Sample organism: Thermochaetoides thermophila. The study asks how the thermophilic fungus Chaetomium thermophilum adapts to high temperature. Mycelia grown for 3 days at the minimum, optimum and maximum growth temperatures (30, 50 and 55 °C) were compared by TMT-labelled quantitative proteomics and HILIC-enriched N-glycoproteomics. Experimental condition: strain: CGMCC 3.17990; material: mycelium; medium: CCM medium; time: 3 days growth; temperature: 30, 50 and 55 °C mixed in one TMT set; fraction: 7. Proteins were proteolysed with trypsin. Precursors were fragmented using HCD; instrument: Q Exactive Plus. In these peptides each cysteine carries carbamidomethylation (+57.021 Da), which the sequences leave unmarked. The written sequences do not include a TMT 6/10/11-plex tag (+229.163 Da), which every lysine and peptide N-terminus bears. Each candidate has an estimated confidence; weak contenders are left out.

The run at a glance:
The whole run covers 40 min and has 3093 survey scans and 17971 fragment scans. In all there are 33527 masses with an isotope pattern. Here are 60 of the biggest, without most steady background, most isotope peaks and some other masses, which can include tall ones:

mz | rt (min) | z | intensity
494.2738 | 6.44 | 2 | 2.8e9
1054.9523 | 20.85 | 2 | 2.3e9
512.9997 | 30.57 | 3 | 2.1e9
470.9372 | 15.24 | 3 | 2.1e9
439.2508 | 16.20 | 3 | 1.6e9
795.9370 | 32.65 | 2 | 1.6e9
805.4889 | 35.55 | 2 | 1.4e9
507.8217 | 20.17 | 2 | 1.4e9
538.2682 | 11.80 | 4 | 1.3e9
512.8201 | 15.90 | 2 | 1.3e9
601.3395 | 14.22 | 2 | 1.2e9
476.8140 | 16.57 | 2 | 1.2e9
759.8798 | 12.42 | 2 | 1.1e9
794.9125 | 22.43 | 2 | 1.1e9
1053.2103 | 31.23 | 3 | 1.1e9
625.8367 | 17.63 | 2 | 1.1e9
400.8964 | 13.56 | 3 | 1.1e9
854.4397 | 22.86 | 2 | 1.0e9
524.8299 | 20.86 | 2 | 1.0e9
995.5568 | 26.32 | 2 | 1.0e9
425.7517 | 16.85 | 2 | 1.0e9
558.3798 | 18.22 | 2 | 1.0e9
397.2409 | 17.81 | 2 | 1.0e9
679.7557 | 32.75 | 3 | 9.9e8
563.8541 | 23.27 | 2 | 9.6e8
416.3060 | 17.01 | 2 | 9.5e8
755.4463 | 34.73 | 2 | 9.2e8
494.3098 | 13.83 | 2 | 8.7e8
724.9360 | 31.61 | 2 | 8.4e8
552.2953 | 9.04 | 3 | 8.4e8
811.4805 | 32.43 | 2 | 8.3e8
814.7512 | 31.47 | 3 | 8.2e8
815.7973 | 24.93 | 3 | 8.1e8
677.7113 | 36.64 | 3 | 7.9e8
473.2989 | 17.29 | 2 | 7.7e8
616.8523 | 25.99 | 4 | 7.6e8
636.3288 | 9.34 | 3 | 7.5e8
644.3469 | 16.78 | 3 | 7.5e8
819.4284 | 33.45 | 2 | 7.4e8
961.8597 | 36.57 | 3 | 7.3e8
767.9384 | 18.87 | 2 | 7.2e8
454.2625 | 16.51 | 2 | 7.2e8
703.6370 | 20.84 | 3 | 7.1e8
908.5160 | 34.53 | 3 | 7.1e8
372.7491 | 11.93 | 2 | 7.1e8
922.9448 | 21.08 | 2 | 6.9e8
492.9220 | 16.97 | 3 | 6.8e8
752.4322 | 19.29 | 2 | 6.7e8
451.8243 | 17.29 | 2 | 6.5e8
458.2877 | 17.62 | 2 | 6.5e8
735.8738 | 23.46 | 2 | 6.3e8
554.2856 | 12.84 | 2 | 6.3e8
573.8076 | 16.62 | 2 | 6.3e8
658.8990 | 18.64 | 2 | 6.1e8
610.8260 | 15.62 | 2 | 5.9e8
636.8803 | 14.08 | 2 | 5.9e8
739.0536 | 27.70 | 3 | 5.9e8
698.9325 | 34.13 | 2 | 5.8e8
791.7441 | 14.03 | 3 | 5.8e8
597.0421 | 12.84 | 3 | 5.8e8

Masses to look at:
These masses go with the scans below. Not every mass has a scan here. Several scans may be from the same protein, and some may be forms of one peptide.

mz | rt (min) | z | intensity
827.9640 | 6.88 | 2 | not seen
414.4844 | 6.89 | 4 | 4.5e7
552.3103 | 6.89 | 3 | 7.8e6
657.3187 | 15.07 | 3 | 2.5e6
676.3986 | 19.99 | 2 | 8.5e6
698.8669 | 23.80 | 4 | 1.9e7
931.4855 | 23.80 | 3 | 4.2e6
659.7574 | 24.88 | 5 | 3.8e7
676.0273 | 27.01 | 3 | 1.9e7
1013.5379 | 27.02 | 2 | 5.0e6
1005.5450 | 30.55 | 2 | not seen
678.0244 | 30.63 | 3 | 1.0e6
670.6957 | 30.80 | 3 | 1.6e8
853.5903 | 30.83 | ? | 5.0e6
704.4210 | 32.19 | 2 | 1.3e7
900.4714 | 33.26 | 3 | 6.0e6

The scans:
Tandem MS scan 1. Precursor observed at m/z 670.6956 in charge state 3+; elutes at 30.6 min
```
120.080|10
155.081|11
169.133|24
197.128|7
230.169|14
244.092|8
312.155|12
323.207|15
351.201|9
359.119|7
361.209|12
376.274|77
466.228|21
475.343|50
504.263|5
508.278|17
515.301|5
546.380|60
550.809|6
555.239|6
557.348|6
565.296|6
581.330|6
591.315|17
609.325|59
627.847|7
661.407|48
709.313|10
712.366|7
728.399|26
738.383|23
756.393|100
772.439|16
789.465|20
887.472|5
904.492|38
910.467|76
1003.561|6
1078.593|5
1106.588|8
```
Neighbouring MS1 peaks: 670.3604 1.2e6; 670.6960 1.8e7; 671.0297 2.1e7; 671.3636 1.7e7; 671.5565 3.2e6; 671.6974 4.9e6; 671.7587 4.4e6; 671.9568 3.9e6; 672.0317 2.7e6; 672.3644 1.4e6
Peak annotations:
| m/z | ion |
|---|---|
| 376.274 | y1 +K |
| 475.343 | y2 +V |
| 546.380 | y3 +A |
| 661.407 | y4 +D |
| 789.465 | y5 +Q |
| 904.492 | y6 +D |
| 1003.561 | y7 +V |
| 550.809 | y8++ +P |
| 627.847 | y10++ +PG |
| 361.209 | b1 +M |
| 508.278 | b2 +F |
| 609.325 | b3 +T |
| 756.393 | b4 +F |
| 910.467 | b6 +PG |
| 1106.588 | b8 +PV |
| 772.439 | y5-NH3 |
| 887.472 | y6-NH3 |
| 591.315 | b3-H2O |
| 738.383 | b4-H2O |
| 581.330 | a3 |
| 728.399 | a4 |
| 1078.593 | a8 |
| 155.081 | int. PG |
| 169.133 | int. PV-CO |
| 197.128 | int. PV |
| 244.092 | int. DQ |
| 312.155 | int. PVD |
| 351.201 | int. PGPV |
| 359.119 | int. DQD |
| 466.228 | int. PGPVD |
| 555.239 | int. PVDQD |
| 120.080 | Imm-F |
| 230.169 | whole tag |
Best hit: MFTFPGPVDQDAVK
Match confidence: 0.99
Protein: Putative heat shock protein (CTHT_0042100, G0SAF6, Chaetomium thermophilum)

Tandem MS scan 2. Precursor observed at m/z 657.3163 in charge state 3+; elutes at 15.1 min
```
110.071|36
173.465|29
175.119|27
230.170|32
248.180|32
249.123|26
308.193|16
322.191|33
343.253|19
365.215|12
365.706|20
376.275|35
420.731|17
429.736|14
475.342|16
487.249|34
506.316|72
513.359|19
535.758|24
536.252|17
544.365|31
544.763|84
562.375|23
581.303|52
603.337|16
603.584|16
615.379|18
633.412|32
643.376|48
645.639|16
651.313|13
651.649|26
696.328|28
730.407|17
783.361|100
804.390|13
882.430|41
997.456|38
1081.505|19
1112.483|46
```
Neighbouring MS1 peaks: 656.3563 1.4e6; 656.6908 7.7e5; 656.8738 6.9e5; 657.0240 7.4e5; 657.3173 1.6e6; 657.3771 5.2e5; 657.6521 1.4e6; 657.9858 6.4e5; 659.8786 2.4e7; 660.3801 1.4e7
Peak annotations:
| m/z | ion |
|---|---|
| 175.119 | y1 +R |
| 581.303 | y5 |
| 696.328 | y6 +D |
| 783.361 | y7 +S |
| 882.430 | y8 +V |
| 997.456 | y9 +D |
| 1112.483 | y10 +D |
| 343.253 | b1 +L |
| 506.316 | b2 +Y |
| 643.376 | b3 +H |
| 322.191 | b3++ |
| 730.407 | b4 +S |
| 365.706 | b4++ |
| 429.736 | b5++ +Q |
| 487.249 | b6++ +D |
| 544.763 | b7++ +D |
| 420.731 | b5-H2O++ |
| 535.758 | b7-H2O++ |
| 536.252 | b7-NH3++ |
| 615.379 | a3 |
| 651.313 | prec-H2O+++ |
| 651.649 | prec-NH3+++ |
| 110.071 | Imm-H |
| 230.170 | whole tag |
Best hit: LYHSQDDVSDSYGVR
Match confidence: 0.99
Protein: DUF7624 domain-containing protein (CTHT_0058270, G0SCS6, Chaetomium thermophilum)

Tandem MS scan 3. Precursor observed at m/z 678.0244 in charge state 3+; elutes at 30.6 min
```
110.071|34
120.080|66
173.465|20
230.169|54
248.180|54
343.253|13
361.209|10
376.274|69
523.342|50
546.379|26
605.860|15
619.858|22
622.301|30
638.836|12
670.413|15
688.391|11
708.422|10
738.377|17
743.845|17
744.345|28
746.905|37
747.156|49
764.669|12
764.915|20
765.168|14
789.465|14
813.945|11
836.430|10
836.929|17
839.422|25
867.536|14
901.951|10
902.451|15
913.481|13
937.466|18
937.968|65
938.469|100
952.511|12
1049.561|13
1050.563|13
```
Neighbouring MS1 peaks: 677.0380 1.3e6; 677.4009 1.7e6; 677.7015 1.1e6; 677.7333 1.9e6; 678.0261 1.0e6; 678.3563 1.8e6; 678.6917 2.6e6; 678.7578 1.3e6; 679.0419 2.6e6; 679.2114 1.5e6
Peak annotations:
| m/z | ion |
|---|---|
| 376.274 | y1 +K |
| 546.379 | y3 +AV |
| 789.465 | y5 +QD |
| 638.836 | y10++ |
| 836.430 | y13++ +FTF |
| 361.209 | b1 +M |
| 738.377 | b4-H2O |
| 120.080 | Imm-F |
| 230.169 | whole tag |
| 836.929 | y13++ iso1 |
Best hit: MFTFPGPVDQDAVK + a sodium ion in place of a proton (+21.982 Da) (site open)
Match confidence: 0.40
Could also be: anything else (0.60)
Protein: Putative heat shock protein (CTHT_0042100, G0SAF6, Chaetomium thermophilum), if the peptide is right

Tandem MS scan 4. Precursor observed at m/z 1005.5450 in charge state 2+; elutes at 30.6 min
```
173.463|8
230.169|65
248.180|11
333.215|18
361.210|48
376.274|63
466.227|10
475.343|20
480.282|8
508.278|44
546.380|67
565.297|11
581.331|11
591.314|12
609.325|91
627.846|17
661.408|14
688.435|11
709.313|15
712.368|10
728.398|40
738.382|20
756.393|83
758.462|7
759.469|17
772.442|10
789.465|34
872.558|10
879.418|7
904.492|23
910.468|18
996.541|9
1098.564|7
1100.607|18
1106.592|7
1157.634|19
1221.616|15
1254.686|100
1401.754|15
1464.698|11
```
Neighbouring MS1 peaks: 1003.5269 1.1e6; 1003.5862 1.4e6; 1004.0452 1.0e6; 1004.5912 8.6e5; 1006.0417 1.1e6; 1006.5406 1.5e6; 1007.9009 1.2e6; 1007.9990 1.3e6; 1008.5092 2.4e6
Same neutral mass as scan 1, in a different charge state and at about the same time. Shared peaks include that scan's b8, y1, y2, y3, y4, y5, y6 and y10++.
Peak annotations:
| m/z | ion |
|---|---|
| 376.274 | y1 +K |
| 475.343 | y2 +V |
| 546.380 | y3 +A |
| 661.408 | y4 +D |
| 789.465 | y5 +Q |
| 904.492 | y6 +D |
| 1100.607 | y8 +PV |
| 1157.634 | y9 +G |
| 1254.686 | y10 +P |
| 627.846 | y10++ |
| 1401.754 | y11 +F |
| 361.210 | b1 +M |
| 508.278 | b2 +F |
| 609.325 | b3 +T |
| 756.393 | b4 +F |
| 910.468 | b6 +PG |
| 1106.592 | b8 +PV |
| 1221.616 | b9 +D |
| 1464.698 | b11 +QD |
| 772.442 | y5-NH3 |
| 591.314 | b3-H2O |
| 738.382 | b4-H2O |
| 333.215 | a1 |
| 480.282 | a2 |
| 581.331 | a3 |
| 728.398 | a4 |
| 996.541 | prec-H2O++ |
| 466.227 | int. PGPVD |
| 230.169 | whole tag |
Best hit: MFTFPGPVDQDAVK
Match confidence: 0.90
Protein: Putative heat shock protein (CTHT_0042100, G0SAF6, Chaetomium thermophilum)

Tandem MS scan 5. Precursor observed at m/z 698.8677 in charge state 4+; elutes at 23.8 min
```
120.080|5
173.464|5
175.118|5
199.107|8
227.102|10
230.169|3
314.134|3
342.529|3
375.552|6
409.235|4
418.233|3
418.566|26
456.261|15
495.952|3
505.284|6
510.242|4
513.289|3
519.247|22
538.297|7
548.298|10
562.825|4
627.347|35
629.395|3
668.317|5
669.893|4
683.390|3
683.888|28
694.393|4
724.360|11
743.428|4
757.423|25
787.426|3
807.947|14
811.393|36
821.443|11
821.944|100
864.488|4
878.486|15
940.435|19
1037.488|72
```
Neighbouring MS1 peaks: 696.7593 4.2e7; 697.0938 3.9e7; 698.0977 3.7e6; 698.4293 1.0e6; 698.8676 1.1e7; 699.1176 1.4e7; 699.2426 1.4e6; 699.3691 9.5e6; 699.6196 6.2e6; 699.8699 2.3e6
Peak annotations:
| m/z | ion |
|---|---|
| 175.118 | y1 +R |
| 538.297 | y4 +YTV |
| 724.360 | y6 +GE |
| 811.393 | y7 +S |
| 940.435 | y8 +E |
| 1037.488 | y9 +P |
| 519.247 | y9++ |
| 668.317 | b4 |
| 513.289 | b5++ +K |
| 342.529 | b5+++ |
| 562.825 | b6++ +V |
| 375.552 | b6+++ |
| 627.347 | b7++ +E |
| 418.566 | b7+++ |
| 683.888 | b8++ +I |
| 456.261 | b8+++ |
| 757.423 | b9++ +F |
| 505.284 | b9+++ |
| 821.944 | b10++ +E |
| 548.298 | b10+++ |
| 878.486 | b11++ +I |
| 510.242 | y9-H2O++ |
| 199.107 | int. PE-CO |
| 227.102 | int. PE |
| 314.134 | int. PES |
| 120.080 | Imm-F |
| 230.169 | whole tag |
Best hit: EHGDKVEIFEIPESGEYTVR
Match confidence: 0.99
Protein: Fatty acid synthase subunit alpha (CTHT_0037740, G0S866, Chaetomium thermophilum)

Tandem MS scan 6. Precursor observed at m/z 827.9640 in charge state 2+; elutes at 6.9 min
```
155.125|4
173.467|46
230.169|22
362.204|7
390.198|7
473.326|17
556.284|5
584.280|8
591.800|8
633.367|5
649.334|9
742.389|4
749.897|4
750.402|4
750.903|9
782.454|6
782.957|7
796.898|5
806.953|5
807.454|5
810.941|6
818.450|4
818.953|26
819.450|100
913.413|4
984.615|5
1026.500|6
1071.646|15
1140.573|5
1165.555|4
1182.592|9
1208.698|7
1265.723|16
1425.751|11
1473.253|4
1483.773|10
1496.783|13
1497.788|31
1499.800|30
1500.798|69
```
Peak annotations:
| m/z | ion |
|---|---|
| 473.326 | y2 +PK |
| 984.615 | y6 |
| 1071.646 | y7 +S |
| 1208.698 | y8 +H |
| 1265.723 | y9 +G |
| 633.367 | y9++ |
| 390.198 | b1 +C |
| 584.280 | b3 +GH |
| 913.413 | b6 +SNQ |
| 1026.500 | b7 +L |
| 1182.592 | b8 +R |
| 591.800 | b8++ |
| 1165.555 | b8-NH3 |
| 362.204 | a1 |
| 556.284 | a3 |
| 818.953 | prec-H2O++ |
| 819.450 | prec-NH3++ |
| 230.169 | whole tag |
Best hit: CGHSNQLRPK
Match confidence: 0.99
Protein: Putative ribosomal protein (CTHT_0029790, G0S8G4, Chaetomium thermophilum)

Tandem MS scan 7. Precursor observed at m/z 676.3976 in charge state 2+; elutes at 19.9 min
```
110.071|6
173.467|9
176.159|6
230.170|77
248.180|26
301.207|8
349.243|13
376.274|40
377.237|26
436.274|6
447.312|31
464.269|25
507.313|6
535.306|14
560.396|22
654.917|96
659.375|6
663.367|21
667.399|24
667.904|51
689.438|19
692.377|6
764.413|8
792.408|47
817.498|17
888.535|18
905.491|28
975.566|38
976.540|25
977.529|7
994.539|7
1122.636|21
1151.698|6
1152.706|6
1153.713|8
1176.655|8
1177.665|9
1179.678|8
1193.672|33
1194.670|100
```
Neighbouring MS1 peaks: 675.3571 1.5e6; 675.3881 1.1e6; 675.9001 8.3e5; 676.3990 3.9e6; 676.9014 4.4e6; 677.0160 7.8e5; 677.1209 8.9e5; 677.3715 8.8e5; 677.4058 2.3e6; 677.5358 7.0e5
Peak annotations:
| m/z | ion |
|---|---|
| 376.274 | y1 +K |
| 447.312 | y2 +A |
| 560.396 | y3 +I |
| 689.438 | y4 +E |
| 817.498 | y5 +Q |
| 888.535 | y6 +A |
| 975.566 | y7 +S |
| 377.237 | b1 +F |
| 464.269 | b2 +S |
| 535.306 | b3 +A |
| 663.367 | b4 +Q |
| 792.408 | b5 +E |
| 905.491 | b6 +I |
| 349.243 | a1 |
| 436.274 | a2 |
| 507.313 | a3 |
| 764.413 | a5 |
| 667.399 | prec-H2O++ |
| 230.170 | whole tag |
Best hit: FSAQEIAK
Match confidence: 0.90
Protein: DUF7624 domain-containing protein (CTHT_0058270, G0SCS6, Chaetomium thermophilum)

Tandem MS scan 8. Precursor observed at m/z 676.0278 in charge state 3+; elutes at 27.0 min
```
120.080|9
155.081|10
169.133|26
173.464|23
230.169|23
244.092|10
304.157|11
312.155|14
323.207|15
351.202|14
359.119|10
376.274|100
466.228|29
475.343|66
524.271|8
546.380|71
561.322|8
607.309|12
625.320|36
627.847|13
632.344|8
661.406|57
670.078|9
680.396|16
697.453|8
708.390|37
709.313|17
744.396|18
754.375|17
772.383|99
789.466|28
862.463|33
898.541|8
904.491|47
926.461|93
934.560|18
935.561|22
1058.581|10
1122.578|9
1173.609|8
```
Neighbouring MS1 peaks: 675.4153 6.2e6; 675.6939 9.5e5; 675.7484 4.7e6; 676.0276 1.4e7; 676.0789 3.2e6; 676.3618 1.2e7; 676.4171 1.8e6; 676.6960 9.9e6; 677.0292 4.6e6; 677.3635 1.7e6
Compared with scan 4, this peptide measures about 15.99 Da heavier. Recurring here: that scan's y1, y2, y3, y4, y5, y6 and y10++. Shifted by that mass: that scan's b2 to 524.271, b3 to 625.320, b4 to 772.383, b6 to 926.461, b8 to 1122.578.
Peak annotations:
| m/z | ion |
|---|---|
| 376.274 | y1 +K |
| 475.343 | y2 +V |
| 546.380 | y3 +A |
| 661.406 | y4 +D |
| 789.466 | y5 +Q |
| 904.491 | y6 +D |
| 627.847 | y10++ |
| 524.271 | b2 +M[Oxidation]F |
| 625.320 | b3 +T |
| 772.383 | b4 +F |
| 926.461 | b6 +PG |
| 1122.578 | b8 +PV |
| 561.322 | b3-CH4SO |
| 607.309 | b3-H2O |
| 708.390 | b4-CH4SO |
| 754.375 | b4-H2O |
| 862.463 | b6-CH4SO |
| 1058.581 | b8-CH4SO |
| 1173.609 | b9-CH4SO |
| 744.396 | a4 |
| 155.081 | int. PG |
| 244.092 | int. DQ |
| 312.155 | int. PVD |
| 351.202 | int. PGPV |
| 359.119 | int. DQD |
| 466.228 | int. PGPVD |
| 120.080 | Imm-F |
| 230.169 | whole tag |
Best hit: M[Oxidation]FTFPGPVDQDAVK
Match confidence: 0.99
Protein: Putative heat shock protein (CTHT_0042100, G0SAF6, Chaetomium thermophilum)

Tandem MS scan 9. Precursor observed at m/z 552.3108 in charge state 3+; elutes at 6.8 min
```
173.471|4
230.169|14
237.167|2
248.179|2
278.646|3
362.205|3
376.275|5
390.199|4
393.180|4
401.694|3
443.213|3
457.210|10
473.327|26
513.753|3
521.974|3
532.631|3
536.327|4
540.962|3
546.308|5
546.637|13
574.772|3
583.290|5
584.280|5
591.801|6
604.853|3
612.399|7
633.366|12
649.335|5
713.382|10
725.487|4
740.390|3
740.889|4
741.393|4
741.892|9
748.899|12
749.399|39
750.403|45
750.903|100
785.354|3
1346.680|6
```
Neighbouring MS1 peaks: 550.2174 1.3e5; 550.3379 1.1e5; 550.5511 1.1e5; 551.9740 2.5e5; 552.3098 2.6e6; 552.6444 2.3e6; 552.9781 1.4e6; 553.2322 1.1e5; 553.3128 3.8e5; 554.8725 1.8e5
The same neutral mass as scan 6, in a different charge state and at about the same time. Shared peaks include scan 6's b1, b3, b8++, y2 and y9++.
Peak annotations:
| m/z | ion |
|---|---|
| 376.275 | y1 +K |
| 473.327 | y2 +P |
| 237.167 | y2++ |
| 536.327 | y7++ |
| 604.853 | y8++ +H |
| 633.366 | y9++ +G |
| 390.199 | b1 +C |
| 584.280 | b3 +GH |
| 785.354 | b5 +SN |
| 393.180 | b5++ |
| 457.210 | b6++ +Q |
| 513.753 | b7++ +L |
| 591.801 | b8++ +R |
| 612.399 | y3-NH3 |
| 725.487 | y4-NH3 |
| 583.290 | b8-NH3++ |
| 362.205 | a1 |
| 546.308 | prec-H2O+++ |
| 546.637 | prec-NH3+++ |
| 230.169 | whole tag |
Best hit: CGHSNQLRPK
Match confidence: 0.99
Protein: Putative ribosomal protein (CTHT_0029790, G0S8G4, Chaetomium thermophilum)

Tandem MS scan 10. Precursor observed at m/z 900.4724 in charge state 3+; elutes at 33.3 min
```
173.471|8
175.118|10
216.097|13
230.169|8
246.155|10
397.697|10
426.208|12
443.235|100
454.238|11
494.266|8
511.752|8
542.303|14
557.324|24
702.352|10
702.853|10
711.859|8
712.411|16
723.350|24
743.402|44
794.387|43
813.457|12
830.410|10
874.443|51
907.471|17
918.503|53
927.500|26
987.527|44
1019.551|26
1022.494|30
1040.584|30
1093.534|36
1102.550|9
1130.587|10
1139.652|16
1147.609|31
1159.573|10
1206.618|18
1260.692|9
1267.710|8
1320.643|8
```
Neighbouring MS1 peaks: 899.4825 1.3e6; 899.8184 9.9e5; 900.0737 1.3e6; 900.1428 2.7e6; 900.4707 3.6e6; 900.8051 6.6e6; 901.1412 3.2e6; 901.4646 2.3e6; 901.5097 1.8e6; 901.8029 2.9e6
Peak annotations:
| m/z | ion |
|---|---|
| 175.118 | y1 +R |
| 443.235 | y4 +PGN |
| 542.303 | y5 +V |
| 712.411 | y7 +GL |
| 813.457 | y8 +T |
| 927.500 | y9 +N |
| 1040.584 | y10 +L |
| 1139.652 | y11 +V |
| 1267.710 | y12 +Q |
| 557.324 | b5 |
| 743.402 | b6 +W |
| 874.443 | b7 +M |
| 987.527 | b8 +L |
| 1102.550 | b9 +N[Deamidated] |
| 1159.573 | b10 +G |
| 426.208 | y4-NH3 |
| 216.097 | int. NT |
| 230.169 | whole tag |
Best hit: GAAGAWMLN[Deamidated]GCLQVLNTGLVPGNR
Match confidence: 0.98
Protein: Fatty acid synthase subunit alpha (CTHT_0037740, G0S866, Chaetomium thermophilum)

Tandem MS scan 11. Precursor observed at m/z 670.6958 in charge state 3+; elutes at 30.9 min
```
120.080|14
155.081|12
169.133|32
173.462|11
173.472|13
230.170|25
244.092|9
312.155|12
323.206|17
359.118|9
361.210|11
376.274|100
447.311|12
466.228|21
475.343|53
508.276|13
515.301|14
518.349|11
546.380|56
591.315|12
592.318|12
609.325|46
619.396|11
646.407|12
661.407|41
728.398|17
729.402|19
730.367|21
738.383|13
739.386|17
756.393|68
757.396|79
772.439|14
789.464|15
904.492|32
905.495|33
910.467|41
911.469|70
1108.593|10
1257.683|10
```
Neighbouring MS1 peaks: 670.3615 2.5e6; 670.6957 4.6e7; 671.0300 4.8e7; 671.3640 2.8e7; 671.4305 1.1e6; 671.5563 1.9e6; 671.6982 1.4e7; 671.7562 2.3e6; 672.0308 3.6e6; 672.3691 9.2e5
The same precursor as scan 1 and at about the same time. The peaks in common include that scan's b4, b6, y1, y2, y3, y4, y5 and y6.
Peak annotations:
| m/z | ion |
|---|---|
| 376.274 | y1 +K |
| 475.343 | y2 +V |
| 546.380 | y3 +A |
| 661.407 | y4 +D |
| 789.464 | y5 +Q |
| 904.492 | y6 +D |
| 361.210 | b1 +M |
| 508.276 | b2 +F |
| 609.325 | b3 +T |
| 756.393 | b4 +F |
| 910.467 | b6 +PG |
| 772.439 | y5-NH3 |
| 591.315 | b3-H2O |
| 738.383 | b4-H2O |
| 728.398 | a4 |
| 155.081 | int. PG |
| 244.092 | int. DQ |
| 312.155 | int. PVD |
| 359.118 | int. DQD |
| 466.228 | int. PGPVD |
| 120.080 | Imm-F |
| 230.170 | whole tag |
| 905.495 | y6 iso1 |
Best hit: MFTFPGPVDQDAVK
Match confidence: 0.99
Protein: Putative heat shock protein (CTHT_0042100, G0SAF6, Chaetomium thermophilum)

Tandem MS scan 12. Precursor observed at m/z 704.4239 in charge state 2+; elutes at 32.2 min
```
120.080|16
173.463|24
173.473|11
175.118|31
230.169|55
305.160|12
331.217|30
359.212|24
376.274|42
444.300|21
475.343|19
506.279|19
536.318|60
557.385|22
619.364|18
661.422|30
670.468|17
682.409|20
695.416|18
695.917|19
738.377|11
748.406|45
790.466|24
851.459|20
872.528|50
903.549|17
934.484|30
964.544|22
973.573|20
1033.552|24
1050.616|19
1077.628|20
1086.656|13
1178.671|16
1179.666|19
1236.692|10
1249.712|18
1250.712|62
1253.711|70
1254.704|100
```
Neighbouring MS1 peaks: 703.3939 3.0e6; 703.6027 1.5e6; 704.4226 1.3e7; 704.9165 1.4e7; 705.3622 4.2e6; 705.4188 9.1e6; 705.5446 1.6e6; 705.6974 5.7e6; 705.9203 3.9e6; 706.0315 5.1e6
Peak annotations:
| m/z | ion |
|---|---|
| 175.118 | y1 +R |
| 536.318 | y4 +TLF |
| 738.377 | y6 +SD |
| 851.459 | y7 +L |
| 964.544 | y8 +I |
| 1077.628 | y9 +L |
| 331.217 | b1 +T |
| 444.300 | b2 +L |
| 557.385 | b3 +I |
| 670.468 | b4 +L |
| 872.528 | b6 +SD |
| 973.573 | b7 +T |
| 1086.656 | b8 +L |
| 305.160 | y2-NH3 |
| 695.416 | prec-H2O++ |
| 120.080 | Imm-F |
| 230.169 | whole tag |
| 695.917 | prec-H2O++ iso1 |
Best hit: TLILSDTLFR
Match confidence: 0.99
Protein: DUF7624 domain-containing protein (CTHT_0058270, G0SCS6, Chaetomium thermophilum)
Another precursor seems to contribute: EFLEWVK, 2+, precursor 704.91. Ions: y1 376.274, y2 475.343, b2 506.279, b3 619.364, y3 661.422, b4 748.406, y4 790.466, y5 903.549, b5 934.484, b6 1033.552, y6 1050.616

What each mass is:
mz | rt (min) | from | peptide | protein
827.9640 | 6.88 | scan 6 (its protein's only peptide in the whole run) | CGHSNQLRPK | Putative ribosomal protein (G0S8G4) (rests on one peptide)
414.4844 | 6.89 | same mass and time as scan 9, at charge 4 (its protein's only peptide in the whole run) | CGHSNQLRPK | Putative ribosomal protein (G0S8G4) (rests on one peptide)
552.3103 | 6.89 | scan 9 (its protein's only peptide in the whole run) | CGHSNQLRPK | Putative ribosomal protein (G0S8G4) (rests on one peptide)
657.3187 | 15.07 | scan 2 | LYHSQDDVSDSYGVR | DUF7624 domain-containing protein (G0SCS6)
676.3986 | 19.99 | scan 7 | FSAQEIAK | DUF7624 domain-containing protein (G0SCS6)
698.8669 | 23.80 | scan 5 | EHGDKVEIFEIPESGEYTVR | Fatty acid synthase subunit alpha (G0S866)
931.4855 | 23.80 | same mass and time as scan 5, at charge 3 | EHGDKVEIFEIPESGEYTVR | Fatty acid synthase subunit alpha (G0S866)
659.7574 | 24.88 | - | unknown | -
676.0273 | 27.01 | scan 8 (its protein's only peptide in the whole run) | M[Oxidation]FTFPGPVDQDAVK | Putative heat shock protein (G0SAF6) (rests on one peptide)
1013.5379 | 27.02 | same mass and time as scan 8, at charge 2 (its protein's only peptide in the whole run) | M[Oxidation]FTFPGPVDQDAVK | Putative heat shock protein (G0SAF6) (rests on one peptide)
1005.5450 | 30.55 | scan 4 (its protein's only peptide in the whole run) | MFTFPGPVDQDAVK | Putative heat shock protein (G0SAF6) (rests on one peptide)
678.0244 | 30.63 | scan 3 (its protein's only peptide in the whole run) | MFTFPGPVDQDAVK with a sodium ion in place of a proton (+21.982 Da) (unlocalised) (only a guess) | Putative heat shock protein (G0SAF6), if the peptide is right (rests on one peptide)
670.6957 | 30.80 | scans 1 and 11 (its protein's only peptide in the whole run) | MFTFPGPVDQDAVK | Putative heat shock protein (G0SAF6) (rests on one peptide)
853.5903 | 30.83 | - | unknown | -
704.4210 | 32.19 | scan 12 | TLILSDTLFR | DUF7624 domain-containing protein (G0SCS6)
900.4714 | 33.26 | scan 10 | GAAGAWMLN[Deamidated]GCLQVLNTGLVPGNR | Fatty acid synthase subunit alpha (G0S866)

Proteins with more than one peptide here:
- Scans 2, 7 and 12: 3 peptides of DUF7624 domain-containing protein (CTHT_0058270, G0SCS6, Chaetomium thermophilum). These scans cover residues 290-304, 629-638 and 649-656 of its 696 residues.
- Scans 5 and 10: 2 peptides of Fatty acid synthase subunit alpha (CTHT_0037740, G0S866, Chaetomium thermophilum). These scans cover residues 1117-1136 and 1559-1582 of its 1865 residues.